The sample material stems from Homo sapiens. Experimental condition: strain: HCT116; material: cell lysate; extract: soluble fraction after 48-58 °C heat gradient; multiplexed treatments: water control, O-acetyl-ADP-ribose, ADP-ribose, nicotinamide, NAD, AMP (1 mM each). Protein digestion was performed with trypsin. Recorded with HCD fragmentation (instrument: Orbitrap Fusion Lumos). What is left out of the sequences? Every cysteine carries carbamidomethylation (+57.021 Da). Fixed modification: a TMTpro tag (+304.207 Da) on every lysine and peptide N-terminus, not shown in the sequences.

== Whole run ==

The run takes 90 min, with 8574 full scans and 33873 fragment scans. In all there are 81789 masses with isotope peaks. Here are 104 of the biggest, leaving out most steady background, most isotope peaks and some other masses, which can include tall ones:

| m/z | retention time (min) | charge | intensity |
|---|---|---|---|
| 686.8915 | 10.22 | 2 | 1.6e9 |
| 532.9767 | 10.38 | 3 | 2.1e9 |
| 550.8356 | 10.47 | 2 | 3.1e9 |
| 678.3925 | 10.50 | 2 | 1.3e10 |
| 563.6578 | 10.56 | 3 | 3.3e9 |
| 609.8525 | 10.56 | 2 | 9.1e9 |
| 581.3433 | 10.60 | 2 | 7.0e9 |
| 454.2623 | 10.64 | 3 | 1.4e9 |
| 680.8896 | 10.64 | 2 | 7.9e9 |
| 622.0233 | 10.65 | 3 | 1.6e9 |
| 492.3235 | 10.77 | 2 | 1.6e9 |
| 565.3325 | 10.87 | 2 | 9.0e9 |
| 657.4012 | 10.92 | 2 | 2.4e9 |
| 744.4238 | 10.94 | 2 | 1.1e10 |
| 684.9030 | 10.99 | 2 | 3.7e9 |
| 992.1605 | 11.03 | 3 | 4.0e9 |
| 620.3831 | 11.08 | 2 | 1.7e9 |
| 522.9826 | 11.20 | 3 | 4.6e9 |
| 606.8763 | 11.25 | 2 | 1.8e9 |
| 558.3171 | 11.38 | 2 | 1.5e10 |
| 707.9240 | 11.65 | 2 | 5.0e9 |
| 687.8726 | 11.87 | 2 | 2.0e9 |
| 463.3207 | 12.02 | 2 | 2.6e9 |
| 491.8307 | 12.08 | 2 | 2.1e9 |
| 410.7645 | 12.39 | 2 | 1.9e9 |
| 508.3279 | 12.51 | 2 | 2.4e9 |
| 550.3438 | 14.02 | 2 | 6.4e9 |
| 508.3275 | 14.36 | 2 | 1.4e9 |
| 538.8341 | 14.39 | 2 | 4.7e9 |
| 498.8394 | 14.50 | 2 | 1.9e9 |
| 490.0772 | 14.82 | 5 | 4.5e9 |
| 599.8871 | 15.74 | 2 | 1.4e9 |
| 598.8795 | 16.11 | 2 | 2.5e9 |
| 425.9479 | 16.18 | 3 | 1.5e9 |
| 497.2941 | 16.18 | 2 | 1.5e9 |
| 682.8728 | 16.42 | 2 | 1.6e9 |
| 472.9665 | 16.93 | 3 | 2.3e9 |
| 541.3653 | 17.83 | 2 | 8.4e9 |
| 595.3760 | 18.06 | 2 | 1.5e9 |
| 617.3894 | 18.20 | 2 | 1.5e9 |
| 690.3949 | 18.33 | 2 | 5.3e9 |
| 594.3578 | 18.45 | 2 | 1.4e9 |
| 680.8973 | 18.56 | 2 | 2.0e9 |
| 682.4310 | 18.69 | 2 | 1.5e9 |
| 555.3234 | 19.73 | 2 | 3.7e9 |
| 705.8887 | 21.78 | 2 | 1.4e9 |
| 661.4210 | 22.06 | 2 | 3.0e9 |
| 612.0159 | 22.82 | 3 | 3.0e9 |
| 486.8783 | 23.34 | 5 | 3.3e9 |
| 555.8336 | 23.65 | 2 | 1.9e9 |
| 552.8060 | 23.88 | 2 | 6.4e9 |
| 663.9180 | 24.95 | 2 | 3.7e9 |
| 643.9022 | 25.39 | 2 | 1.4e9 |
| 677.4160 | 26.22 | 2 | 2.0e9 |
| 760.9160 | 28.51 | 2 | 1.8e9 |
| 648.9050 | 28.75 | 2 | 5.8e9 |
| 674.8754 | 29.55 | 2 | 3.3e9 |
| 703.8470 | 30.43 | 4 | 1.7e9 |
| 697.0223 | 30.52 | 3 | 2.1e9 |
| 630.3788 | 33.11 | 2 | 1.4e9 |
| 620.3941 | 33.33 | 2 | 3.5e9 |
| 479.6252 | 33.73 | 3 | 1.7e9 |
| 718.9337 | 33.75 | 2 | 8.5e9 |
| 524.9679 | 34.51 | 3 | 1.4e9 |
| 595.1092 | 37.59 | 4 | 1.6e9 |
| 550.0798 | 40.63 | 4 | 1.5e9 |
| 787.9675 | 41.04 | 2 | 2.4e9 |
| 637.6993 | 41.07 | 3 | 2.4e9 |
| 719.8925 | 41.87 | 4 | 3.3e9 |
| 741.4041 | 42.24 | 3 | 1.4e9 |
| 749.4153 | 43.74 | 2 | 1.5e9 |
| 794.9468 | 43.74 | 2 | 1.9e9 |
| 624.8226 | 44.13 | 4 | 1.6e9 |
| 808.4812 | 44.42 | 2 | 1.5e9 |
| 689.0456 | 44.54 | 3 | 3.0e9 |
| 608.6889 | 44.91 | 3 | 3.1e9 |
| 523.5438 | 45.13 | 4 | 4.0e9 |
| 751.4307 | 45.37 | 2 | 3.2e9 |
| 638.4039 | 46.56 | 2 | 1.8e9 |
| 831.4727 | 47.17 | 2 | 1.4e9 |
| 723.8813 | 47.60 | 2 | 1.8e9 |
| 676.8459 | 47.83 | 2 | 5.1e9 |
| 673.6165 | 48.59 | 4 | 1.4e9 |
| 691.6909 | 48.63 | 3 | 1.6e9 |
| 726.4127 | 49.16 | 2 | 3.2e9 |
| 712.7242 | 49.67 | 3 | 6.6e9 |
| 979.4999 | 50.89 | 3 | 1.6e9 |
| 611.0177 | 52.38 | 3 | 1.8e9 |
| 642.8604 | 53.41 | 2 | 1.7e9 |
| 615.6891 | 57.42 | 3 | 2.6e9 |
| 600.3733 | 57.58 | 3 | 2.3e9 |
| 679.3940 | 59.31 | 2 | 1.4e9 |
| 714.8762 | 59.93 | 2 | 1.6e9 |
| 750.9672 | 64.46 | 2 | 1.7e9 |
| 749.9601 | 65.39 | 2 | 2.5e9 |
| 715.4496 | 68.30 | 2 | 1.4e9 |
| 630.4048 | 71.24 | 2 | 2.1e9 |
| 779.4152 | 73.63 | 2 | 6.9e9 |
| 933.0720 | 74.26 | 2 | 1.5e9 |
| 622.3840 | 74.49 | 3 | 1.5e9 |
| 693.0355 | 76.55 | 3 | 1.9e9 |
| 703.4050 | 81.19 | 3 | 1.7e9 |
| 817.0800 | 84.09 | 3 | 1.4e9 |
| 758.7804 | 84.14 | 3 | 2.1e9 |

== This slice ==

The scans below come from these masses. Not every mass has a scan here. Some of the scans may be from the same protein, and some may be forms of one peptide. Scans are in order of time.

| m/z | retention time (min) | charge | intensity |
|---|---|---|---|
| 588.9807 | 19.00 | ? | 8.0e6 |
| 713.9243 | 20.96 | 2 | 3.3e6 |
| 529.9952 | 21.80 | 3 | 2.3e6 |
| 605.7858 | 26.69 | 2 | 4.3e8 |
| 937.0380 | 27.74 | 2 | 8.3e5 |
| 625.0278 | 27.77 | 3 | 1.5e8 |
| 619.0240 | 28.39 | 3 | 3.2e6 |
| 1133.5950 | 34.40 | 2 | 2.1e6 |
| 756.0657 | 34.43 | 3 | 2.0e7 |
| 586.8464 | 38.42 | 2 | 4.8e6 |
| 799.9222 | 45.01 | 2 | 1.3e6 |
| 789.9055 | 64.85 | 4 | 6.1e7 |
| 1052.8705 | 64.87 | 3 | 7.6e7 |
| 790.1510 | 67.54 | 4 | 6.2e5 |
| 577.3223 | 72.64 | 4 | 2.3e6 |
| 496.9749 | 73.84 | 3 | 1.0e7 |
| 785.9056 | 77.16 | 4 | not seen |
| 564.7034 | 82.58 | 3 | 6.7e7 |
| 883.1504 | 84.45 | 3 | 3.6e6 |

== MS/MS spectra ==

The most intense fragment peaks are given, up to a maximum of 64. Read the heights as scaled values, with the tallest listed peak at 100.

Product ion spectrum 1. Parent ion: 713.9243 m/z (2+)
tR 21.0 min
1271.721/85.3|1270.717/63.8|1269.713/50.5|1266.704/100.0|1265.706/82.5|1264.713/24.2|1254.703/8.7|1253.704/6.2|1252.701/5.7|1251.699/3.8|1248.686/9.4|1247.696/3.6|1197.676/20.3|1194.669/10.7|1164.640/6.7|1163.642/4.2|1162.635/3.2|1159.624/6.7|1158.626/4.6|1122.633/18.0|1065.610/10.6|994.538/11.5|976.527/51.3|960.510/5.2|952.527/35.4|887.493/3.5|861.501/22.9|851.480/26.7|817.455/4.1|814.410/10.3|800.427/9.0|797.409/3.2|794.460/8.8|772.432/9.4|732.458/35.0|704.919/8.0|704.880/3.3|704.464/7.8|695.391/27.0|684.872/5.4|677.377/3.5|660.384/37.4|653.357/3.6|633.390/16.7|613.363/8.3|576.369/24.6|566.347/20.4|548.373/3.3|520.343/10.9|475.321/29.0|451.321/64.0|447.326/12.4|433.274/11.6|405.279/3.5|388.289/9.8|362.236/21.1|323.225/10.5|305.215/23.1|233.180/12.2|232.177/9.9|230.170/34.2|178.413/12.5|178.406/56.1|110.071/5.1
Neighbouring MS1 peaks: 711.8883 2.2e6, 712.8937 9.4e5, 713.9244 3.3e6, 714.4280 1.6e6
Best hit: GITGVEDK
Probability correct: 99%
Source protein: Transketolase (TKT, P29401)
Peak identities:
1271.721/85.3 <unknown>|1270.717/63.8 <unknown>|1269.713/50.5 <unknown>|1266.704/100.0 <unknown>|1265.706/82.5 <unknown>|1264.713/24.2 <unknown>|1254.703/8.7 <unknown>|1253.704/6.2 <unknown>|1252.701/5.7 <unknown>|1251.699/3.8 <unknown>|1248.686/9.4 <unknown>|1247.696/3.6 <unknown>|1197.676/20.3 <unknown>|1194.669/10.7 <unknown>|1164.640/6.7 <unknown>|1163.642/4.2 <unknown>|1162.635/3.2 <unknown>|1159.624/6.7 <unknown>|1158.626/4.6 <unknown>|1122.633/18.0 <unknown>|1065.610/10.6 <y7+>|994.538/11.5 <unknown>|976.527/51.3 <b7+>|960.510/5.2 <unknown>|952.527/35.4 <y6+>|887.493/3.5 <unknown>|861.501/22.9 <b6+>|851.480/26.7 <y5+>|817.455/4.1 <unknown>|814.410/10.3 <unknown>|800.427/9.0 <unknown>|797.409/3.2 <unknown>|794.460/8.8 <y4+>|772.432/9.4 <unknown>|732.458/35.0 <b5+>|704.919/8.0 <precursor-H2O++>|704.880/3.3 <unknown>|704.464/7.8 <a5+>|695.391/27.0 <y3+>|684.872/5.4 <unknown>|677.377/3.5 <y3-H2O+>|660.384/37.4 <unknown>|653.357/3.6 <unknown>|633.390/16.7 <b4+>|613.363/8.3 <unknown>|576.369/24.6 <b3+>|566.347/20.4 <y2+>|548.373/3.3 <a3+>|520.343/10.9 <unknown>|475.321/29.0 <b2+>|451.321/64.0 <y1+>|447.326/12.4 <a2+>|433.274/11.6 <unknown>|405.279/3.5 <unknown>|388.289/9.8 <unknown>|362.236/21.1 <b1+>|323.225/10.5 <unknown>|305.215/23.1 <whole tag>|233.180/12.2 <unknown>|232.177/9.9 <unknown>|230.170/34.2 <unknown>|178.413/12.5 <unknown>|178.406/56.1 <unknown>|110.071/5.1 <unknown>

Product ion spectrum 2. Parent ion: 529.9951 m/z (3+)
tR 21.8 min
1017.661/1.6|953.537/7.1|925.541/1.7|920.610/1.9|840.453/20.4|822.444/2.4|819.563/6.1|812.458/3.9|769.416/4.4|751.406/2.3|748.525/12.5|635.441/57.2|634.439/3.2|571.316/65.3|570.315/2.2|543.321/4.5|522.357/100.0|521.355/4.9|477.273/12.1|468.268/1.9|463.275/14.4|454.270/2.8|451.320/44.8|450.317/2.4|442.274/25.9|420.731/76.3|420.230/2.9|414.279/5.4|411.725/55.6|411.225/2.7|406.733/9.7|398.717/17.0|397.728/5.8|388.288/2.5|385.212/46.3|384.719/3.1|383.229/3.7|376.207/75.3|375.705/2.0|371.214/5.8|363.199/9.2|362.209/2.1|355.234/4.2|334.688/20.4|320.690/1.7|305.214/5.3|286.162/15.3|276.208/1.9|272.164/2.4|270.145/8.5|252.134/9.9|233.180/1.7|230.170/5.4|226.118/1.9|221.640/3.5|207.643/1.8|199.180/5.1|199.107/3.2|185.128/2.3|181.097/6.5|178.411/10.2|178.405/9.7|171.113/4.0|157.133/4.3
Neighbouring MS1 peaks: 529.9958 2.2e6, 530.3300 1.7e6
Best hit: HQ(deam)PTAIIAK
Probability correct: 99%
Source protein: Transketolase (TKT, P29401)
Peak identities:
1017.661/1.6 <y7+>|953.537/7.1 <b6+>|925.541/1.7 <a6+>|920.610/1.9 <y6+>|840.453/20.4 <b5+>|822.444/2.4 <b5-H2O+>|819.563/6.1 <y5+>|812.458/3.9 <a5+>|769.416/4.4 <b4+>|751.406/2.3 <b4-H2O+>|748.525/12.5 <y4+>|635.441/57.2 <y3+>|634.439/3.2 <unknown>|571.316/65.3 <b2+>|570.315/2.2 <unknown>|543.321/4.5 <a2+>|522.357/100.0 <y2+>|521.355/4.9 <unknown>|477.273/12.1 <b6++>|468.268/1.9 <b6-H2O++>|463.275/14.4 <unknown>|454.270/2.8 <unknown>|451.320/44.8 <y1+>|450.317/2.4 <unknown>|442.274/25.9 <b1+>|420.731/76.3 <b5++>|420.230/2.9 <unknown>|414.279/5.4 <a1+>|411.725/55.6 <b5-H2O++>|411.225/2.7 <unknown>|406.733/9.7 <unknown>|398.717/17.0 <unknown>|397.728/5.8 <unknown>|388.288/2.5 <unknown>|385.212/46.3 <b4++>|384.719/3.1 <unknown>|383.229/3.7 <PTAI internal>|376.207/75.3 <b4-H2O++>|375.705/2.0 <unknown>|371.214/5.8 <unknown>|363.199/9.2 <unknown>|362.209/2.1 <unknown>|355.234/4.2 <unknown>|334.688/20.4 <b3++>|320.690/1.7 <unknown>|305.214/5.3 <whole tag>|286.162/15.3 <b2++>|276.208/1.9 <unknown>|272.164/2.4 <unknown>|270.145/8.5 <PTA internal>|252.134/9.9 <PTA-H2O internal>|233.180/1.7 <unknown>|230.170/5.4 <unknown>|226.118/1.9 <unknown>|221.640/3.5 <b1++>|207.643/1.8 <unknown>|199.180/5.1 <unknown>|199.107/3.2 <PT internal>|185.128/2.3 <AI internal>|181.097/6.5 <PT-H2O internal>|178.411/10.2 <unknown>|178.405/9.7 <unknown>|171.113/4.0 <PT-CO internal>|157.133/4.3 <AI-CO internal>

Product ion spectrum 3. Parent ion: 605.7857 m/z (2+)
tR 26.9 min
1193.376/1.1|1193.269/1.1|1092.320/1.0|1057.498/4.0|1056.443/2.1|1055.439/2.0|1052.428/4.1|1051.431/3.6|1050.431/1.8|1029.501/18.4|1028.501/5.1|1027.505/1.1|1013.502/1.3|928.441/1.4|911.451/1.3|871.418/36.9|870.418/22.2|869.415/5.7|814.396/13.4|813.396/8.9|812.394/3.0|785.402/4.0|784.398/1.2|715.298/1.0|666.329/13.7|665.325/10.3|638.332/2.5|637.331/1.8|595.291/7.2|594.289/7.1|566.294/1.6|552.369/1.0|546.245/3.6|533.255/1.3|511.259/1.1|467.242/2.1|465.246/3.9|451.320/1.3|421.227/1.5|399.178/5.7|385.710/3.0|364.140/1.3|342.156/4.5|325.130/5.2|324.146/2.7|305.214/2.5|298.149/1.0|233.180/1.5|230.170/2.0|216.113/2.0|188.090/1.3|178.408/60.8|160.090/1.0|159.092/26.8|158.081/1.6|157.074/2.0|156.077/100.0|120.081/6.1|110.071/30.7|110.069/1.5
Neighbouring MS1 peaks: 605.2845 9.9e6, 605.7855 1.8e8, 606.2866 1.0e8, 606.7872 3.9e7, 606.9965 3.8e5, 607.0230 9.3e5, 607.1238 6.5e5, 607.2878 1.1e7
Best hit: CEAFGWH
Probability correct: 99%
Source protein: Transketolase (TKT, P29401)
Peak identities:
1193.376/1.1 <unknown>|1193.269/1.1 <unknown>|1092.320/1.0 <unknown>|1057.498/4.0 <unknown>|1056.443/2.1 <unknown>|1055.439/2.0 <unknown>|1052.428/4.1 <unknown>|1051.431/3.6 <unknown>|1050.431/1.8 <unknown>|1029.501/18.4 <unknown>|1028.501/5.1 <unknown>|1027.505/1.1 <unknown>|1013.502/1.3 <unknown>|928.441/1.4 <unknown>|911.451/1.3 <unknown>|871.418/36.9 <unknown>|870.418/22.2 <unknown>|869.415/5.7 <b5+>|814.396/13.4 <unknown>|813.396/8.9 <unknown>|812.394/3.0 <b4+>|785.402/4.0 <unknown>|784.398/1.2 <a4+>|715.298/1.0 <unknown>|666.329/13.7 <unknown>|665.325/10.3 <b3+>|638.332/2.5 <unknown>|637.331/1.8 <a3+>|595.291/7.2 <unknown>|594.289/7.1 <b2+>|566.294/1.6 <a2+>|552.369/1.0 <unknown>|546.245/3.6 <y4+>|533.255/1.3 <unknown>|511.259/1.1 <unknown>|467.242/2.1 <unknown>|465.246/3.9 <b1+>|451.320/1.3 <unknown>|421.227/1.5 <unknown>|399.178/5.7 <y3+>|385.710/3.0 <unknown>|364.140/1.3 <unknown>|342.156/4.5 <y2+>|325.130/5.2 <unknown>|324.146/2.7 <y2-H2O+>|305.214/2.5 <whole tag>|298.149/1.0 <unknown>|233.180/1.5 <unknown>|230.170/2.0 <unknown>|216.113/2.0 <unknown>|188.090/1.3 <unknown>|178.408/60.8 <unknown>|160.090/1.0 <unknown>|159.092/26.8 <Imm-W>|158.081/1.6 <unknown>|157.074/2.0 <unknown>|156.077/100.0 <y1+>|120.081/6.1 <Imm-F>|110.071/30.7 <Imm-H>|110.069/1.5 <unknown>

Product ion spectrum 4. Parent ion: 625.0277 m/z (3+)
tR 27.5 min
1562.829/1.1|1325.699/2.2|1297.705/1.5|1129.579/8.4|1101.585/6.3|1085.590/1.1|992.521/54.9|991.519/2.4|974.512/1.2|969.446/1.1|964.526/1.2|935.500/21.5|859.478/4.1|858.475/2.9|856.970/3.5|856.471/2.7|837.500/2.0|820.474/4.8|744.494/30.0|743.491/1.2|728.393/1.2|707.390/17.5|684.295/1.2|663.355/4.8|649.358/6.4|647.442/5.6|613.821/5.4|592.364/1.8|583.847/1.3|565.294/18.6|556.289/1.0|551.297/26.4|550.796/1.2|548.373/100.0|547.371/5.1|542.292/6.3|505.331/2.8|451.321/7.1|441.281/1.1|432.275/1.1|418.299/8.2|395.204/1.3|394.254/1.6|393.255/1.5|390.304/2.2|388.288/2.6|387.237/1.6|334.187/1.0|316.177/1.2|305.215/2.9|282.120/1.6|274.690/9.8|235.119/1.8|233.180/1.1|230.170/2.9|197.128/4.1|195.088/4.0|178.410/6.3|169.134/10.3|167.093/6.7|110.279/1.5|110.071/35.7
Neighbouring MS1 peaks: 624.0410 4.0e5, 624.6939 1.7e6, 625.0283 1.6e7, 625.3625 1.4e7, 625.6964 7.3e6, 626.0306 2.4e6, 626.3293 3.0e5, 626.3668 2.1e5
Best hit: ISSDLDGHPVPK
Probability correct: 99%
Source protein: Transketolase (TKT, P29401)
Peak identities:
1562.829/1.1 <unknown>|1325.699/2.2 <b10+>|1297.705/1.5 <a10+>|1129.579/8.4 <b8+>|1101.585/6.3 <a8+>|1085.590/1.1 <unknown>|992.521/54.9 <b7+>|991.519/2.4 <unknown>|974.512/1.2 <b7-H2O+>|969.446/1.1 <unknown>|964.526/1.2 <a7+>|935.500/21.5 <b6+>|859.478/4.1 <unknown>|858.475/2.9 <unknown>|856.970/3.5 <unknown>|856.471/2.7 <unknown>|837.500/2.0 <unknown>|820.474/4.8 <b5+>|744.494/30.0 <y4+>|743.491/1.2 <unknown>|728.393/1.2 <y11++>|707.390/17.5 <b4+>|684.295/1.2 <unknown>|663.355/4.8 <b10++>|649.358/6.4 <unknown>|647.442/5.6 <y3+>|613.821/5.4 <b9++>|592.364/1.8 <b3+>|583.847/1.3 <y8++>|565.294/18.6 <b8++>|556.289/1.0 <b8-H2O++>|551.297/26.4 <unknown>|550.796/1.2 <unknown>|548.373/100.0 <y2+>|547.371/5.1 <unknown>|542.292/6.3 <unknown>|505.331/2.8 <b2+>|451.321/7.1 <y1+>|441.281/1.1 <y5++>|432.275/1.1 <unknown>|418.299/8.2 <b1+>|395.204/1.3 <unknown>|394.254/1.6 <unknown>|393.255/1.5 <unknown>|390.304/2.2 <a1+>|388.288/2.6 <unknown>|387.237/1.6 <unknown>|334.187/1.0 <HPV internal>|316.177/1.2 <unknown>|305.215/2.9 <whole tag>|282.120/1.6 <unknown>|274.690/9.8 <y2++>|235.119/1.8 <HP internal>|233.180/1.1 <unknown>|230.170/2.9 <unknown>|197.128/4.1 <PV internal>|195.088/4.0 <GH internal>|178.410/6.3 <unknown>|169.134/10.3 <PV-CO internal>|167.093/6.7 <GH-CO internal>|110.279/1.5 <unknown>|110.071/35.7 <Imm-H>

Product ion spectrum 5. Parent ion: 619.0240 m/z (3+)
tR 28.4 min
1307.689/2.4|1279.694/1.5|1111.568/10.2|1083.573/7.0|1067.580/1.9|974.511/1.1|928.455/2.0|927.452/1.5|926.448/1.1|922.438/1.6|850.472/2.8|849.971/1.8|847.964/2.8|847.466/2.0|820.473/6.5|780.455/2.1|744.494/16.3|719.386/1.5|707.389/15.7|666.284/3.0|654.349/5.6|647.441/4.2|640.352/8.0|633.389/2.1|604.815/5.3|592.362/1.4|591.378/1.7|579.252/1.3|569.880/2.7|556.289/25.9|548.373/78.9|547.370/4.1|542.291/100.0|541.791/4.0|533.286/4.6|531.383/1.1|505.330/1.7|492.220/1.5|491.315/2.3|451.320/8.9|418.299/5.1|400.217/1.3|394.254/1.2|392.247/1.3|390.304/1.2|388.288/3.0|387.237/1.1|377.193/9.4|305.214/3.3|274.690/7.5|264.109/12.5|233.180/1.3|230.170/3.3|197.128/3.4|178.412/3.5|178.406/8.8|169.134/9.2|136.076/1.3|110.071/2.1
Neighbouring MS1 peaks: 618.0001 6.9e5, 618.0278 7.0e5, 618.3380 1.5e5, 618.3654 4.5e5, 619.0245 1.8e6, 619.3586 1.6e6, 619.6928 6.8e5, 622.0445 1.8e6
Relative to scan 4, this peptide measures about 18.01 Da lighter. The peaks in common include scan 4's b3+, b4+, b5+, y1+, y2+, y2++, y3+ and y4+. Shifted by that mass, divided by the ion's charge: that scan's b7+ to 974.511, b8+ to 1111.568, b8++ to 556.289, b9++ to 604.815, b10+ to 1307.689.
Best hit: ISSDLD(-h2o)GHPVPK
Probability correct: 85%
Source protein: Transketolase (TKT, P29401)
Peak identities:
1307.689/2.4 <b10+>|1279.694/1.5 <a10+>|1111.568/10.2 <b8+>|1083.573/7.0 <a8+>|1067.580/1.9 <unknown>|974.511/1.1 <b7+>|928.455/2.0 <unknown>|927.452/1.5 <unknown>|926.448/1.1 <unknown>|922.438/1.6 <unknown>|850.472/2.8 <unknown>|849.971/1.8 <unknown>|847.964/2.8 <unknown>|847.466/2.0 <unknown>|820.473/6.5 <b5+>|780.455/2.1 <unknown>|744.494/16.3 <y4+>|719.386/1.5 <y11++>|707.389/15.7 <b4+>|666.284/3.0 <unknown>|654.349/5.6 <b10++>|647.441/4.2 <y3+>|640.352/8.0 <unknown>|633.389/2.1 <unknown>|604.815/5.3 <b9++>|592.362/1.4 <b3+>|591.378/1.7 <unknown>|579.252/1.3 <unknown>|569.880/2.7 <unknown>|556.289/25.9 <b8++>|548.373/78.9 <y2+>|547.370/4.1 <unknown>|542.291/100.0 <unknown>|541.791/4.0 <unknown>|533.286/4.6 <unknown>|531.383/1.1 <unknown>|505.330/1.7 <b2+>|492.220/1.5 <unknown>|491.315/2.3 <unknown>|451.320/8.9 <y1+>|418.299/5.1 <b1+>|400.217/1.3 <unknown>|394.254/1.2 <unknown>|392.247/1.3 <unknown>|390.304/1.2 <a1+>|388.288/3.0 <unknown>|387.237/1.1 <unknown>|377.193/9.4 <unknown>|305.214/3.3 <whole tag>|274.690/7.5 <y2++>|264.109/12.5 <unknown>|233.180/1.3 <unknown>|230.170/3.3 <unknown>|197.128/3.4 <PV internal>|178.412/3.5 <unknown>|178.406/8.8 <unknown>|169.134/9.2 <PV-CO internal>|136.076/1.3 <unknown>|110.071/2.1 <Imm-H>

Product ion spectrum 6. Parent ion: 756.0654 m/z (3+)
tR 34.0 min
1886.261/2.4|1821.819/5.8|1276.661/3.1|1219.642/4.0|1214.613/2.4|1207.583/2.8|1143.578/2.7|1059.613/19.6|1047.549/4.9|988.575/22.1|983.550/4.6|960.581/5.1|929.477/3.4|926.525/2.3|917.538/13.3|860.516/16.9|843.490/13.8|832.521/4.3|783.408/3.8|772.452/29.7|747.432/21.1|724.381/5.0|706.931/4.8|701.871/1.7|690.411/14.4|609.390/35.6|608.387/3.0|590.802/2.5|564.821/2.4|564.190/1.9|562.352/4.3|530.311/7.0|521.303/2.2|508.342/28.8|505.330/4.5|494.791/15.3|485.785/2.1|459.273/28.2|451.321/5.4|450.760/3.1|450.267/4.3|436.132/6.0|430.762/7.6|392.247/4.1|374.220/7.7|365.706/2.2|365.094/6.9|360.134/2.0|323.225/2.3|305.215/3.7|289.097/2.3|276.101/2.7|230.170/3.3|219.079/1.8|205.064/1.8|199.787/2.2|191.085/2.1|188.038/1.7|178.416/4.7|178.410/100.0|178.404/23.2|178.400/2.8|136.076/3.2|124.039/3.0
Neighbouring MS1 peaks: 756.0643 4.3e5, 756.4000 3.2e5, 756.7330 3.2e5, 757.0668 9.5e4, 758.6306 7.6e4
Best hit: SLGQGLGAACGM(ox)AYTGK
Probability correct: 99%
Source protein: Transketolase (TKT, P29401)
Peak identities:
1886.261/2.4 <unknown>|1821.819/5.8 <unknown>|1276.661/3.1 <b11+>|1219.642/4.0 <b10+>|1214.613/2.4 <y9-CH4SO+>|1207.583/2.8 <y8+>|1143.578/2.7 <y8-CH4SO+>|1059.613/19.6 <b9+>|1047.549/4.9 <y7+>|988.575/22.1 <b8+>|983.550/4.6 <y7-CH4SO+>|960.581/5.1 <a8+>|929.477/3.4 <unknown>|926.525/2.3 <y6-CH4SO+>|917.538/13.3 <b7+>|860.516/16.9 <b6+>|843.490/13.8 <y5+>|832.521/4.3 <a6+>|783.408/3.8 <unknown>|772.452/29.7 <y4+>|747.432/21.1 <b5+>|724.381/5.0 <unknown>|706.931/4.8 <unknown>|701.871/1.7 <unknown>|690.411/14.4 <b4+>|609.390/35.6 <y3+>|608.387/3.0 <unknown>|590.802/2.5 <unknown>|564.821/2.4 <unknown>|564.190/1.9 <unknown>|562.352/4.3 <b3+>|530.311/7.0 <unknown>|521.303/2.2 <unknown>|508.342/28.8 <y2+>|505.330/4.5 <b2+>|494.791/15.3 <unknown>|485.785/2.1 <unknown>|459.273/28.2 <unknown>|451.321/5.4 <y1+>|450.760/3.1 <unknown>|450.267/4.3 <unknown>|436.132/6.0 <ACGM(ox) internal>|430.762/7.6 <unknown>|392.247/4.1 <b1+>|374.220/7.7 <unknown>|365.706/2.2 <unknown>|365.094/6.9 <CGM(ox) internal>|360.134/2.0 <GAAC internal>|323.225/2.3 <unknown>|305.215/3.7 <whole tag>|289.097/2.3 <ACG internal>|276.101/2.7 <GM(ox)A internal>|230.170/3.3 <unknown>|219.079/1.8 <M(ox)A internal>|205.064/1.8 <GM(ox) internal>|199.787/2.2 <unknown>|191.085/2.1 <M(ox)A-CO internal>|188.038/1.7 <unknown>|178.416/4.7 <unknown>|178.410/100.0 <unknown>|178.404/23.2 <unknown>|178.400/2.8 <unknown>|136.076/3.2 <Imm-Y>|124.039/3.0 <unknown>

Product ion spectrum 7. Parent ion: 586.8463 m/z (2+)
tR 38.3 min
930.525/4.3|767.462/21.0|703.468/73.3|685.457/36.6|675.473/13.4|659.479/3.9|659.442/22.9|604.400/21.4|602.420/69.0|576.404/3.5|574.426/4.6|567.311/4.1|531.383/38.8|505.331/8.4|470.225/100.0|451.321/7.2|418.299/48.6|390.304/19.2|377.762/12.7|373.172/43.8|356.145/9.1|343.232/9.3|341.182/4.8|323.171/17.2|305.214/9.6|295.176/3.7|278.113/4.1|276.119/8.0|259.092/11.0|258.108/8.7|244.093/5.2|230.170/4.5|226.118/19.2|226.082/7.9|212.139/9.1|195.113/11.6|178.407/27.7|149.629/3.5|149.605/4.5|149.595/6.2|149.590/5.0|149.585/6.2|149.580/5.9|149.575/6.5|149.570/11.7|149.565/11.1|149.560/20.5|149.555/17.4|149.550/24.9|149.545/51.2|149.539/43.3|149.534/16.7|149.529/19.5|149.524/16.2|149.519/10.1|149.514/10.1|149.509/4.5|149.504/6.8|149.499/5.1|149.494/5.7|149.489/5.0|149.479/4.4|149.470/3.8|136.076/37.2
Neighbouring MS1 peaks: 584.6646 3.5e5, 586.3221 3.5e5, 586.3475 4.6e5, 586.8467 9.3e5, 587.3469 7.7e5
Best hit: ILATPPQE
Probability correct: 99%
Source protein: Transketolase (TKT, P29401)
Peak identities:
930.525/4.3 <unknown>|767.462/21.0 <unknown>|703.468/73.3 <b4+>|685.457/36.6 <b4-H2O+>|675.473/13.4 <a4+>|659.479/3.9 <unknown>|659.442/22.9 <unknown>|604.400/21.4 <unknown>|602.420/69.0 <b3+>|576.404/3.5 <unknown>|574.426/4.6 <a3+>|567.311/4.1 <unknown>|531.383/38.8 <b2+>|505.331/8.4 <unknown>|470.225/100.0 <y4+>|451.321/7.2 <unknown>|418.299/48.6 <b1+>|390.304/19.2 <a1+>|377.762/12.7 <unknown>|373.172/43.8 <y3+>|356.145/9.1 <y3-NH3+>|343.232/9.3 <unknown>|341.182/4.8 <unknown>|323.171/17.2 <PPQ internal>|305.214/9.6 <whole tag>|295.176/3.7 <unknown>|278.113/4.1 <unknown>|276.119/8.0 <y2+>|259.092/11.0 <y2-NH3+>|258.108/8.7 <y2-H2O+>|244.093/5.2 <unknown>|230.170/4.5 <unknown>|226.118/19.2 <PQ internal>|226.082/7.9 <unknown>|212.139/9.1 <unknown>|195.113/11.6 <PP internal>|178.407/27.7 <unknown>|149.629/3.5 <unknown>|149.605/4.5 <unknown>|149.595/6.2 <unknown>|149.590/5.0 <unknown>|149.585/6.2 <unknown>|149.580/5.9 <unknown>|149.575/6.5 <unknown>|149.570/11.7 <unknown>|149.565/11.1 <unknown>|149.560/20.5 <unknown>|149.555/17.4 <unknown>|149.550/24.9 <unknown>|149.545/51.2 <unknown>|149.539/43.3 <unknown>|149.534/16.7 <unknown>|149.529/19.5 <unknown>|149.524/16.2 <unknown>|149.519/10.1 <unknown>|149.514/10.1 <unknown>|149.509/4.5 <unknown>|149.504/6.8 <unknown>|149.499/5.1 <unknown>|149.494/5.7 <unknown>|149.489/5.0 <unknown>|149.479/4.4 <unknown>|149.470/3.8 <unknown>|136.076/37.2 <unknown>

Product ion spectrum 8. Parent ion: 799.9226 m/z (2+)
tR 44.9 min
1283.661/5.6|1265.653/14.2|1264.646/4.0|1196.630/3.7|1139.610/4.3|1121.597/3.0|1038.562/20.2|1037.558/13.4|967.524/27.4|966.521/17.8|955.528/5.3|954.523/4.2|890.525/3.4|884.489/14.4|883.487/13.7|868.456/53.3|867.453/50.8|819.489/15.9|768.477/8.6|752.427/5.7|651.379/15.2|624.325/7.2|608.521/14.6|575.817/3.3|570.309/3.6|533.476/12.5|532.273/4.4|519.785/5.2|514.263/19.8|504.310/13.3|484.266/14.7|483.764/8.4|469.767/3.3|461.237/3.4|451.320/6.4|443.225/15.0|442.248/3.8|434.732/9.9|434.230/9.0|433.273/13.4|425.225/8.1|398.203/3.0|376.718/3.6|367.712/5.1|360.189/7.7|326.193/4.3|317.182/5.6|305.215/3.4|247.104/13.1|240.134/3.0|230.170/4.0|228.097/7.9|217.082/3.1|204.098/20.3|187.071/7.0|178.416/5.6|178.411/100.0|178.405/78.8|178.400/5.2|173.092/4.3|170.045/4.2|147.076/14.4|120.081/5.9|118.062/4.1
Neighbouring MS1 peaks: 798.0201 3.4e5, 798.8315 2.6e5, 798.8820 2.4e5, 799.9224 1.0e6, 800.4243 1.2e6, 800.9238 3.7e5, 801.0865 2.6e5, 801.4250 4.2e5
Best hit: QAFTDVATGSLGQ
Probability correct: 99%
Source protein: Transketolase (TKT, P29401)
Peak identities:
1283.661/5.6 <unknown>|1265.653/14.2 <unknown>|1264.646/4.0 <b10-H2O+>|1196.630/3.7 <unknown>|1139.610/4.3 <unknown>|1121.597/3.0 <unknown>|1038.562/20.2 <unknown>|1037.558/13.4 <b7+>|967.524/27.4 <unknown>|966.521/17.8 <b6+>|955.528/5.3 <unknown>|954.523/4.2 <unknown>|890.525/3.4 <unknown>|884.489/14.4 <unknown>|883.487/13.7 <unknown>|868.456/53.3 <b5+ M+1>|867.453/50.8 <b5+>|819.489/15.9 <unknown>|768.477/8.6 <unknown>|752.427/5.7 <b4+>|651.379/15.2 <b3+>|624.325/7.2 <unknown>|608.521/14.6 <unknown>|575.817/3.3 <unknown>|570.309/3.6 <unknown>|533.476/12.5 <unknown>|532.273/4.4 <unknown>|519.785/5.2 <unknown>|514.263/19.8 <unknown>|504.310/13.3 <b2+>|484.266/14.7 <unknown>|483.764/8.4 <unknown>|469.767/3.3 <unknown>|461.237/3.4 <y5+>|451.320/6.4 <unknown>|443.225/15.0 <y5-H2O+>|442.248/3.8 <unknown>|434.732/9.9 <unknown>|434.230/9.0 <unknown>|433.273/13.4 <b1+>|425.225/8.1 <unknown>|398.203/3.0 <unknown>|376.718/3.6 <unknown>|367.712/5.1 <unknown>|360.189/7.7 <unknown>|326.193/4.3 <unknown>|317.182/5.6 <y3+>|305.215/3.4 <whole tag>|247.104/13.1 <unknown>|240.134/3.0 <unknown>|230.170/4.0 <unknown>|228.097/7.9 <unknown>|217.082/3.1 <unknown>|204.098/20.3 <y2+>|187.071/7.0 <y2-NH3+>|178.416/5.6 <unknown>|178.411/100.0 <unknown>|178.405/78.8 <unknown>|178.400/5.2 <unknown>|173.092/4.3 <unknown>|170.045/4.2 <unknown>|147.076/14.4 <y1+>|120.081/5.9 <Imm-F>|118.062/4.1 <unknown>

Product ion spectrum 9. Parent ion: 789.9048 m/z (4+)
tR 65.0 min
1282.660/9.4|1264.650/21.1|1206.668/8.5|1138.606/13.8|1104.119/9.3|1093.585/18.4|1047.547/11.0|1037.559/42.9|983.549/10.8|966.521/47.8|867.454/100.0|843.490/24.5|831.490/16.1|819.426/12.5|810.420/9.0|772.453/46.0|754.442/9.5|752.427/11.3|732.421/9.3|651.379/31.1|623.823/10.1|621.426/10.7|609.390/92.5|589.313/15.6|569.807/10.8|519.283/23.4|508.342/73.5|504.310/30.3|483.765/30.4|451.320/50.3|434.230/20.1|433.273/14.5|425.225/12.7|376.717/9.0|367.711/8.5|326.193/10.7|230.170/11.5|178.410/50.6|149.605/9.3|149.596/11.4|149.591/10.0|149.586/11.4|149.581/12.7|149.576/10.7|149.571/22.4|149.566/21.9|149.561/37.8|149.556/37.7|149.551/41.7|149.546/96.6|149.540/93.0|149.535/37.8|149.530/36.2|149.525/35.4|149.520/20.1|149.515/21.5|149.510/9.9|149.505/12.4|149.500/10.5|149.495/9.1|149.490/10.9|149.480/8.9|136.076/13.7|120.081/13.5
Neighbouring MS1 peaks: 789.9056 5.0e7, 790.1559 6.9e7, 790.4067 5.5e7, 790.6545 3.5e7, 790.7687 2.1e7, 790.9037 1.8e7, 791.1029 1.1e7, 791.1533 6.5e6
Compared with scan 6, this peptide measures about 890.42 Da heavier. Shared peaks include scan 6's y1+, y2+, y3+, y4+, y5+ and y7+. Moved by the same mass: scan 6's b1+ to 1282.660 (b10+ here).
Best hit: QAFTDVATGSLGQGLGAACGM(ox)AYTGK
Probability correct: 99%
Source protein: Transketolase (TKT, P29401)
Peak identities:
1282.660/9.4 <b10+>|1264.650/21.1 <b10-H2O+>|1206.668/8.5 <unknown>|1138.606/13.8 <b8+>|1104.119/9.3 <unknown>|1093.585/18.4 <unknown>|1047.547/11.0 <y7+>|1037.559/42.9 <b7+>|983.549/10.8 <y7-CH4SO+>|966.521/47.8 <b6+>|867.454/100.0 <b5+>|843.490/24.5 <y5+>|831.490/16.1 <unknown>|819.426/12.5 <unknown>|810.420/9.0 <unknown>|772.453/46.0 <y4+>|754.442/9.5 <y4-H2O+>|752.427/11.3 <b4+>|732.421/9.3 <unknown>|651.379/31.1 <b3+>|623.823/10.1 <unknown>|621.426/10.7 <unknown>|609.390/92.5 <y3+>|589.313/15.6 <unknown>|569.807/10.8 <unknown>|519.283/23.4 <unknown>|508.342/73.5 <y2+>|504.310/30.3 <b2+>|483.765/30.4 <unknown>|451.320/50.3 <y1+>|434.230/20.1 <unknown>|433.273/14.5 <b1+>|425.225/12.7 <unknown>|376.717/9.0 <unknown>|367.711/8.5 <unknown>|326.193/10.7 <unknown>|230.170/11.5 <unknown>|178.410/50.6 <unknown>|149.605/9.3 <unknown>|149.596/11.4 <unknown>|149.591/10.0 <unknown>|149.586/11.4 <unknown>|149.581/12.7 <unknown>|149.576/10.7 <unknown>|149.571/22.4 <unknown>|149.566/21.9 <unknown>|149.561/37.8 <unknown>|149.556/37.7 <unknown>|149.551/41.7 <unknown>|149.546/96.6 <unknown>|149.540/93.0 <unknown>|149.535/37.8 <unknown>|149.530/36.2 <unknown>|149.525/35.4 <unknown>|149.520/20.1 <unknown>|149.515/21.5 <unknown>|149.510/9.9 <unknown>|149.505/12.4 <unknown>|149.500/10.5 <unknown>|149.495/9.1 <unknown>|149.490/10.9 <unknown>|149.480/8.9 <unknown>|136.076/13.7 <Imm-Y>|120.081/13.5 <Imm-F>

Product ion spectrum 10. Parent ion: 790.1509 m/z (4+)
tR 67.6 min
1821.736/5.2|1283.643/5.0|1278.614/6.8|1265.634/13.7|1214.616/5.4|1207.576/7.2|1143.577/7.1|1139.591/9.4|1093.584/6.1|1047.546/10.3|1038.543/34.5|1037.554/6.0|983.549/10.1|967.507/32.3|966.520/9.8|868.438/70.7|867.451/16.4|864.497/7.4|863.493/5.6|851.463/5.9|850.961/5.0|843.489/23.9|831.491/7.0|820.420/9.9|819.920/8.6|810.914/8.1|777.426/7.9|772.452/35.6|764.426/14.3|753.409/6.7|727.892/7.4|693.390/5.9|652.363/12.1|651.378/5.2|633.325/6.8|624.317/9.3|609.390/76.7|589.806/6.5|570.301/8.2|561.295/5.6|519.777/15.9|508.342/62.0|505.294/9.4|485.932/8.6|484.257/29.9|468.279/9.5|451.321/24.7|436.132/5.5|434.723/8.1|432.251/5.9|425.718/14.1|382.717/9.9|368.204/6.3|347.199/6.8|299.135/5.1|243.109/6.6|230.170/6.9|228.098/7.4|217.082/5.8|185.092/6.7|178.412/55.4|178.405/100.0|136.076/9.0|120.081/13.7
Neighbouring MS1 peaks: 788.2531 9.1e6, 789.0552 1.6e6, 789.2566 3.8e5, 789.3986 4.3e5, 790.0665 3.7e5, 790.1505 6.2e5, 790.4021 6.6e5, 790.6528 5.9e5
Compared with scan 9, this peptide measures about 0.98 Da heavier. Shared peaks include scan 9's y1+, y2+, y3+, y4+, y5+ and y7+. Moved by the same mass: that scan's b2+ to 505.294, b3+ to 652.363, b4+ to 753.409, b5+ to 868.438, b6+ to 967.507.
Best hit: Q(deam)AFTDVATGSLGQGLGAACGM(ox)AYTGK
Probability correct: 98%
Source protein: Transketolase (TKT, P29401)
Peak identities:
1821.736/5.2 <unknown>|1283.643/5.0 <b10+>|1278.614/6.8 <y9+>|1265.634/13.7 <b10-H2O+>|1214.616/5.4 <y9-CH4SO+>|1207.576/7.2 <y8+>|1143.577/7.1 <y8-CH4SO+>|1139.591/9.4 <b8+>|1093.584/6.1 <unknown>|1047.546/10.3 <y7+>|1038.543/34.5 <b7+>|1037.554/6.0 <unknown>|983.549/10.1 <y7-CH4SO+>|967.507/32.3 <b6+>|966.520/9.8 <unknown>|868.438/70.7 <b5+>|867.451/16.4 <unknown>|864.497/7.4 <unknown>|863.493/5.6 <unknown>|851.463/5.9 <unknown>|850.961/5.0 <unknown>|843.489/23.9 <y5+>|831.491/7.0 <unknown>|820.420/9.9 <unknown>|819.920/8.6 <unknown>|810.914/8.1 <unknown>|777.426/7.9 <unknown>|772.452/35.6 <y4+>|764.426/14.3 <unknown>|753.409/6.7 <b4+>|727.892/7.4 <unknown>|693.390/5.9 <unknown>|652.363/12.1 <b3+>|651.378/5.2 <unknown>|633.325/6.8 <unknown>|624.317/9.3 <unknown>|609.390/76.7 <y3+>|589.806/6.5 <unknown>|570.301/8.2 <unknown>|561.295/5.6 <unknown>|519.777/15.9 <unknown>|508.342/62.0 <y2+>|505.294/9.4 <b2+>|485.932/8.6 <unknown>|484.257/29.9 <unknown>|468.279/9.5 <unknown>|451.321/24.7 <y1+>|436.132/5.5 <ACGM(ox) internal>|434.723/8.1 <unknown>|432.251/5.9 <unknown>|425.718/14.1 <unknown>|382.717/9.9 <unknown>|368.204/6.3 <unknown>|347.199/6.8 <unknown>|299.135/5.1 <unknown>|243.109/6.6 <GQG internal>|230.170/6.9 <unknown>|228.098/7.4 <unknown>|217.082/5.8 <TD internal>|185.092/6.7 <unknown>|178.412/55.4 <unknown>|178.405/100.0 <unknown>|136.076/9.0 <Imm-Y>|120.081/13.7 <Imm-F>

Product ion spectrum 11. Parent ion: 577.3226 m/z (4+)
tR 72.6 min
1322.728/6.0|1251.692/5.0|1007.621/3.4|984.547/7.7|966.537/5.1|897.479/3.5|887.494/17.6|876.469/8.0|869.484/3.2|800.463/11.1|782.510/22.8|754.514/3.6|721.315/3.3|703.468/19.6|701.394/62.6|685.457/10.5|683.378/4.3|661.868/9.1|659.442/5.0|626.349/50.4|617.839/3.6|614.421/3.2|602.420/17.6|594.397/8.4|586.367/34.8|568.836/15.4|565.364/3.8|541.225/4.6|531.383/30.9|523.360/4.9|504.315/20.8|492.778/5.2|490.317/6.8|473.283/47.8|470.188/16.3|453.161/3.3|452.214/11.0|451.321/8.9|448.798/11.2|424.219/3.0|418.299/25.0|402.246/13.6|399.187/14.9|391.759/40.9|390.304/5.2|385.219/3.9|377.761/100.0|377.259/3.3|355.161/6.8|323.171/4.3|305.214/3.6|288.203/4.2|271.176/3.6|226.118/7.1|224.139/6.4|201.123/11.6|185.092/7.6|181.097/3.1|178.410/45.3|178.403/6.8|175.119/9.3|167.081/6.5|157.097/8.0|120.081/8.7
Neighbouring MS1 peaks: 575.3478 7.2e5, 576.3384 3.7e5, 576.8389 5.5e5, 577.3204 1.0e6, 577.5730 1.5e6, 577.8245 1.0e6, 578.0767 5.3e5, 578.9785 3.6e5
Best hit: ILAT(-h2o)PPQEDAPSVDIANIR
Probability correct: 25%
Lower-ranked matches: ILATPPQE(-h2o)DAPSVDIANIR 10%
Positional isomers that this scan does not fully resolve.
Source protein: Transketolase (TKT, P29401), if the peptide is right
Peak identities, assuming the first:
1322.728/6.0 <b10+>|1251.692/5.0 <b9+>|1007.621/3.4 <b7+>|984.547/7.7 <y9+>|966.537/5.1 <y9-H2O+>|897.479/3.5 <unknown>|887.494/17.6 <y8+>|876.469/8.0 <unknown>|869.484/3.2 <y8-H2O+>|800.463/11.1 <y7+>|782.510/22.8 <b5+>|754.514/3.6 <a5+>|721.315/3.3 <unknown>|703.468/19.6 <unknown>|701.394/62.6 <y6+>|685.457/10.5 <b4+>|683.378/4.3 <y6-H2O+>|661.868/9.1 <unknown>|659.442/5.0 <unknown>|626.349/50.4 <unknown>|617.839/3.6 <unknown>|614.421/3.2 <unknown>|602.420/17.6 <b3+>|594.397/8.4 <unknown>|586.367/34.8 <y5+>|568.836/15.4 <unknown>|565.364/3.8 <unknown>|541.225/4.6 <PQEDA internal>|531.383/30.9 <b2+>|523.360/4.9 <unknown>|504.315/20.8 <unknown>|492.778/5.2 <y9++>|490.317/6.8 <unknown>|473.283/47.8 <y4+>|470.188/16.3 <PQED internal>|453.161/3.3 <unknown>|452.214/11.0 <PPQE internal>|451.321/8.9 <unknown>|448.798/11.2 <unknown>|424.219/3.0 <unknown>|418.299/25.0 <b1+>|402.246/13.6 <y3+>|399.187/14.9 <PSVD internal>|391.759/40.9 <unknown>|390.304/5.2 <a1+>|385.219/3.9 <y3-NH3+>|377.761/100.0 <unknown>|377.259/3.3 <unknown>|355.161/6.8 <PQE internal>|323.171/4.3 <PPQ internal>|305.214/3.6 <whole tag>|288.203/4.2 <y2+>|271.176/3.6 <y2-NH3+>|226.118/7.1 <PQ internal>|224.139/6.4 <unknown>|201.123/11.6 <unknown>|185.092/7.6 <PS internal>|181.097/3.1 <T(-h2o)P internal>|178.410/45.3 <unknown>|178.403/6.8 <unknown>|175.119/9.3 <y1+>|167.081/6.5 <PS-H2O internal>|157.097/8.0 <PS-CO internal>|120.081/8.7 <unknown>

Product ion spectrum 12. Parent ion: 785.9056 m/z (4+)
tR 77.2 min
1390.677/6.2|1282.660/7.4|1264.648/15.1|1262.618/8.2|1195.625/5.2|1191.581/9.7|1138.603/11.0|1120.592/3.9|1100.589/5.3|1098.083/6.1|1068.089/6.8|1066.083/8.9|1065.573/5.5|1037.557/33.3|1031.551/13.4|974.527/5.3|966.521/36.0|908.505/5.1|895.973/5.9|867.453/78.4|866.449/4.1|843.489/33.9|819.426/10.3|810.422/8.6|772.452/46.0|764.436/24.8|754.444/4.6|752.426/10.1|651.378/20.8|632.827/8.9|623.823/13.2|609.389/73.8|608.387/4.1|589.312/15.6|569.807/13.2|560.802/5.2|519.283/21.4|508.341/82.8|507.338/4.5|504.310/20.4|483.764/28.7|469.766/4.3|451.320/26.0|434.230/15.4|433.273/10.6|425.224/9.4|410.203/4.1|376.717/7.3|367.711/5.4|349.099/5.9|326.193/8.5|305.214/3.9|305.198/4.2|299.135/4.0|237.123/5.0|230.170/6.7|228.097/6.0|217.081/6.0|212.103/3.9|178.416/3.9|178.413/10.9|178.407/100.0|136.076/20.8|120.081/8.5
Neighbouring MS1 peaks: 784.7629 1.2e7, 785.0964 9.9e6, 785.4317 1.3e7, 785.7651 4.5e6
Against scan 9, the neutral mass is about 16.00 Da lighter. Shared peaks include scan 9's b7+, b8+, b10+, y1+, y2+, y3+, y4+ and y5+. Moved by the same mass: that scan's y7+ to 1031.551.
Best hit: QAFTDVATGSLGQGLGAACGMAYTGK
Probability correct: 99%
Source protein: Transketolase (TKT, P29401)
Peak identities:
1390.677/6.2 <y11+>|1282.660/7.4 <b10+>|1264.648/15.1 <b10-H2O+>|1262.618/8.2 <y9+>|1195.625/5.2 <b9+>|1191.581/9.7 <y8+>|1138.603/11.0 <b8+>|1120.592/3.9 <b8-H2O+>|1100.589/5.3 <unknown>|1098.083/6.1 <unknown>|1068.089/6.8 <unknown>|1066.083/8.9 <unknown>|1065.573/5.5 <unknown>|1037.557/33.3 <b7+>|1031.551/13.4 <y7+>|974.527/5.3 <y6+>|966.521/36.0 <b6+>|908.505/5.1 <unknown>|895.973/5.9 <unknown>|867.453/78.4 <b5+>|866.449/4.1 <unknown>|843.489/33.9 <y5+>|819.426/10.3 <unknown>|810.422/8.6 <unknown>|772.452/46.0 <y4+>|764.436/24.8 <unknown>|754.444/4.6 <y4-H2O+>|752.426/10.1 <b4+>|651.378/20.8 <b3+>|632.827/8.9 <unknown>|623.823/13.2 <unknown>|609.389/73.8 <y3+>|608.387/4.1 <unknown>|589.312/15.6 <unknown>|569.807/13.2 <unknown>|560.802/5.2 <unknown>|519.283/21.4 <unknown>|508.341/82.8 <y2+>|507.338/4.5 <unknown>|504.310/20.4 <b2+>|483.764/28.7 <unknown>|469.766/4.3 <unknown>|451.320/26.0 <y1+>|434.230/15.4 <unknown>|433.273/10.6 <b1+>|425.224/9.4 <unknown>|410.203/4.1 <unknown>|376.717/7.3 <unknown>|367.711/5.4 <unknown>|349.099/5.9 <CGM internal>|326.193/8.5 <unknown>|305.214/3.9 <whole tag>|305.198/4.2 <y3++>|299.135/4.0 <unknown>|237.123/5.0 <unknown>|230.170/6.7 <unknown>|228.097/6.0 <unknown>|217.081/6.0 <TD internal>|212.103/3.9 <unknown>|178.416/3.9 <unknown>|178.413/10.9 <unknown>|178.407/100.0 <unknown>|136.076/20.8 <Imm-Y>|120.081/8.5 <Imm-F>

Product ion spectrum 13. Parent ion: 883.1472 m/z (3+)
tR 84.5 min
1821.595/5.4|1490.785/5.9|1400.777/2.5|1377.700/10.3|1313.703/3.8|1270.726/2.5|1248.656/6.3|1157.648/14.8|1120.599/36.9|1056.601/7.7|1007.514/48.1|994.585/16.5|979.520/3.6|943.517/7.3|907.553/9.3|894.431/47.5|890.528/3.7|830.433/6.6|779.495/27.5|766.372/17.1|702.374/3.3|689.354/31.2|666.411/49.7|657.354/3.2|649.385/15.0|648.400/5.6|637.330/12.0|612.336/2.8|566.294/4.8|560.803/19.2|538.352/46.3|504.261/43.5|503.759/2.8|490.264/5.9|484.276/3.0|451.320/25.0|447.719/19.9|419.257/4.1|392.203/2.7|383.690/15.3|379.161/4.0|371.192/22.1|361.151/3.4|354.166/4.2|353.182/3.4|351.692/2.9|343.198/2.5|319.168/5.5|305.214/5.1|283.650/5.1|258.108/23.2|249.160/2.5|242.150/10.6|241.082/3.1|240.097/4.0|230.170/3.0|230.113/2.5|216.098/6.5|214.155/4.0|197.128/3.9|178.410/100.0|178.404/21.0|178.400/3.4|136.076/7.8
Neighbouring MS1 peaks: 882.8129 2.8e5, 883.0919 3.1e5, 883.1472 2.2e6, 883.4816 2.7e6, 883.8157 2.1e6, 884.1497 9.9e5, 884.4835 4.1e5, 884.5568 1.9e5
Best hit: NM(ox)AEQIIQEIYSQIQSK
Probability correct: 99%
Source protein: Transketolase (TKT, P29401)
Peak identities:
1821.595/5.4 <unknown>|1490.785/5.9 <b10+>|1400.777/2.5 <unknown>|1377.700/10.3 <b9+>|1313.703/3.8 <b9-CH4SO+>|1270.726/2.5 <y8+>|1248.656/6.3 <b8+>|1157.648/14.8 <y7+>|1120.599/36.9 <b7+>|1056.601/7.7 <b7-CH4SO+>|1007.514/48.1 <b6+>|994.585/16.5 <y6+>|979.520/3.6 <a6+>|943.517/7.3 <b6-CH4SO+>|907.553/9.3 <y5+>|894.431/47.5 <b5+>|890.528/3.7 <y5-NH3+>|830.433/6.6 <b5-CH4SO+>|779.495/27.5 <y4+>|766.372/17.1 <b4+>|702.374/3.3 <b4-CH4SO+>|689.354/31.2 <unknown>|666.411/49.7 <y3+>|657.354/3.2 <unknown>|649.385/15.0 <y3-NH3+>|648.400/5.6 <y3-H2O+>|637.330/12.0 <b3+>|612.336/2.8 <unknown>|566.294/4.8 <b2+>|560.803/19.2 <unknown>|538.352/46.3 <y2+>|504.261/43.5 <unknown>|503.759/2.8 <unknown>|490.264/5.9 <unknown>|484.276/3.0 <EQII internal>|451.320/25.0 <y1+>|447.719/19.9 <unknown>|419.257/4.1 <b1+>|392.203/2.7 <unknown>|383.690/15.3 <unknown>|379.161/4.0 <YSQ internal>|371.192/22.1 <EQI internal>|361.151/3.4 <YSQ-H2O internal>|354.166/4.2 <unknown>|353.182/3.4 <EQI-H2O internal>|351.692/2.9 <unknown>|343.198/2.5 <unknown>|319.168/5.5 <unknown>|305.214/5.1 <whole tag>|283.650/5.1 <unknown>|258.108/23.2 <EQ internal>|249.160/2.5 <unknown>|242.150/10.6 <QI internal>|241.082/3.1 <unknown>|240.097/4.0 <EQ-H2O internal>|230.170/3.0 <unknown>|230.113/2.5 <EQ-CO internal>|216.098/6.5 <SQ internal>|214.155/4.0 <QI-CO internal>|197.128/3.9 <unknown>|178.410/100.0 <unknown>|178.404/21.0 <unknown>|178.400/3.4 <unknown>|136.076/7.8 <Imm-Y>

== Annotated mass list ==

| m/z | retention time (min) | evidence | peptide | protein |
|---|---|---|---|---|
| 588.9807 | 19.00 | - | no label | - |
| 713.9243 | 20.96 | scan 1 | GITGVEDK | TKT |
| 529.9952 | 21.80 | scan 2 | HQ(deam)PTAIIAK | TKT |
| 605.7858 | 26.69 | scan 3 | CEAFGWH | TKT |
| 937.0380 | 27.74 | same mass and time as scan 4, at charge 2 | ISSDLDGHPVPK | TKT |
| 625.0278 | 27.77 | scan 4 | ISSDLDGHPVPK | TKT |
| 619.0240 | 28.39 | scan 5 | ISSDLD(-h2o)GHPVPK | TKT |
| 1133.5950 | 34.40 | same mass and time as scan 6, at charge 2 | SLGQGLGAACGM(ox)AYTGK | TKT |
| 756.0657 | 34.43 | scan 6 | SLGQGLGAACGM(ox)AYTGK | TKT |
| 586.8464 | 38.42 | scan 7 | ILATPPQE | TKT |
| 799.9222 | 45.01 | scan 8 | QAFTDVATGSLGQ | TKT |
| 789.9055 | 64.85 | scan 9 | QAFTDVATGSLGQGLGAACGM(ox)AYTGK | TKT |
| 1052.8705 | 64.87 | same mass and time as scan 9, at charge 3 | QAFTDVATGSLGQGLGAACGM(ox)AYTGK | TKT |
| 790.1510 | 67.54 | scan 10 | Q(deam)AFTDVATGSLGQGLGAACGM(ox)AYTGK | TKT |
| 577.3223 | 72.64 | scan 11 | ILAT(-h2o)PPQEDAPSVDIANIR (only a guess) | TKT, if the peptide is right |
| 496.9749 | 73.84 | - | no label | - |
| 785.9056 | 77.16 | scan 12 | QAFTDVATGSLGQGLGAACGMAYTGK | TKT |
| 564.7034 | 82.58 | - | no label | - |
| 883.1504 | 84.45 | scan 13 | NM(ox)AEQIIQEIYSQIQSK | TKT |

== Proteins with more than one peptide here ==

- Scans 1, 2, 3, 4, 5, 6, 7, 8, 9, 10, 12 and 13: 9 peptides of Transketolase (TKT, P29401). These scans cover residues 103-140, 206-212, 233-241, 247-254, 265-281 and 284-291 of its 623 residues. Scan 11 may belong here too.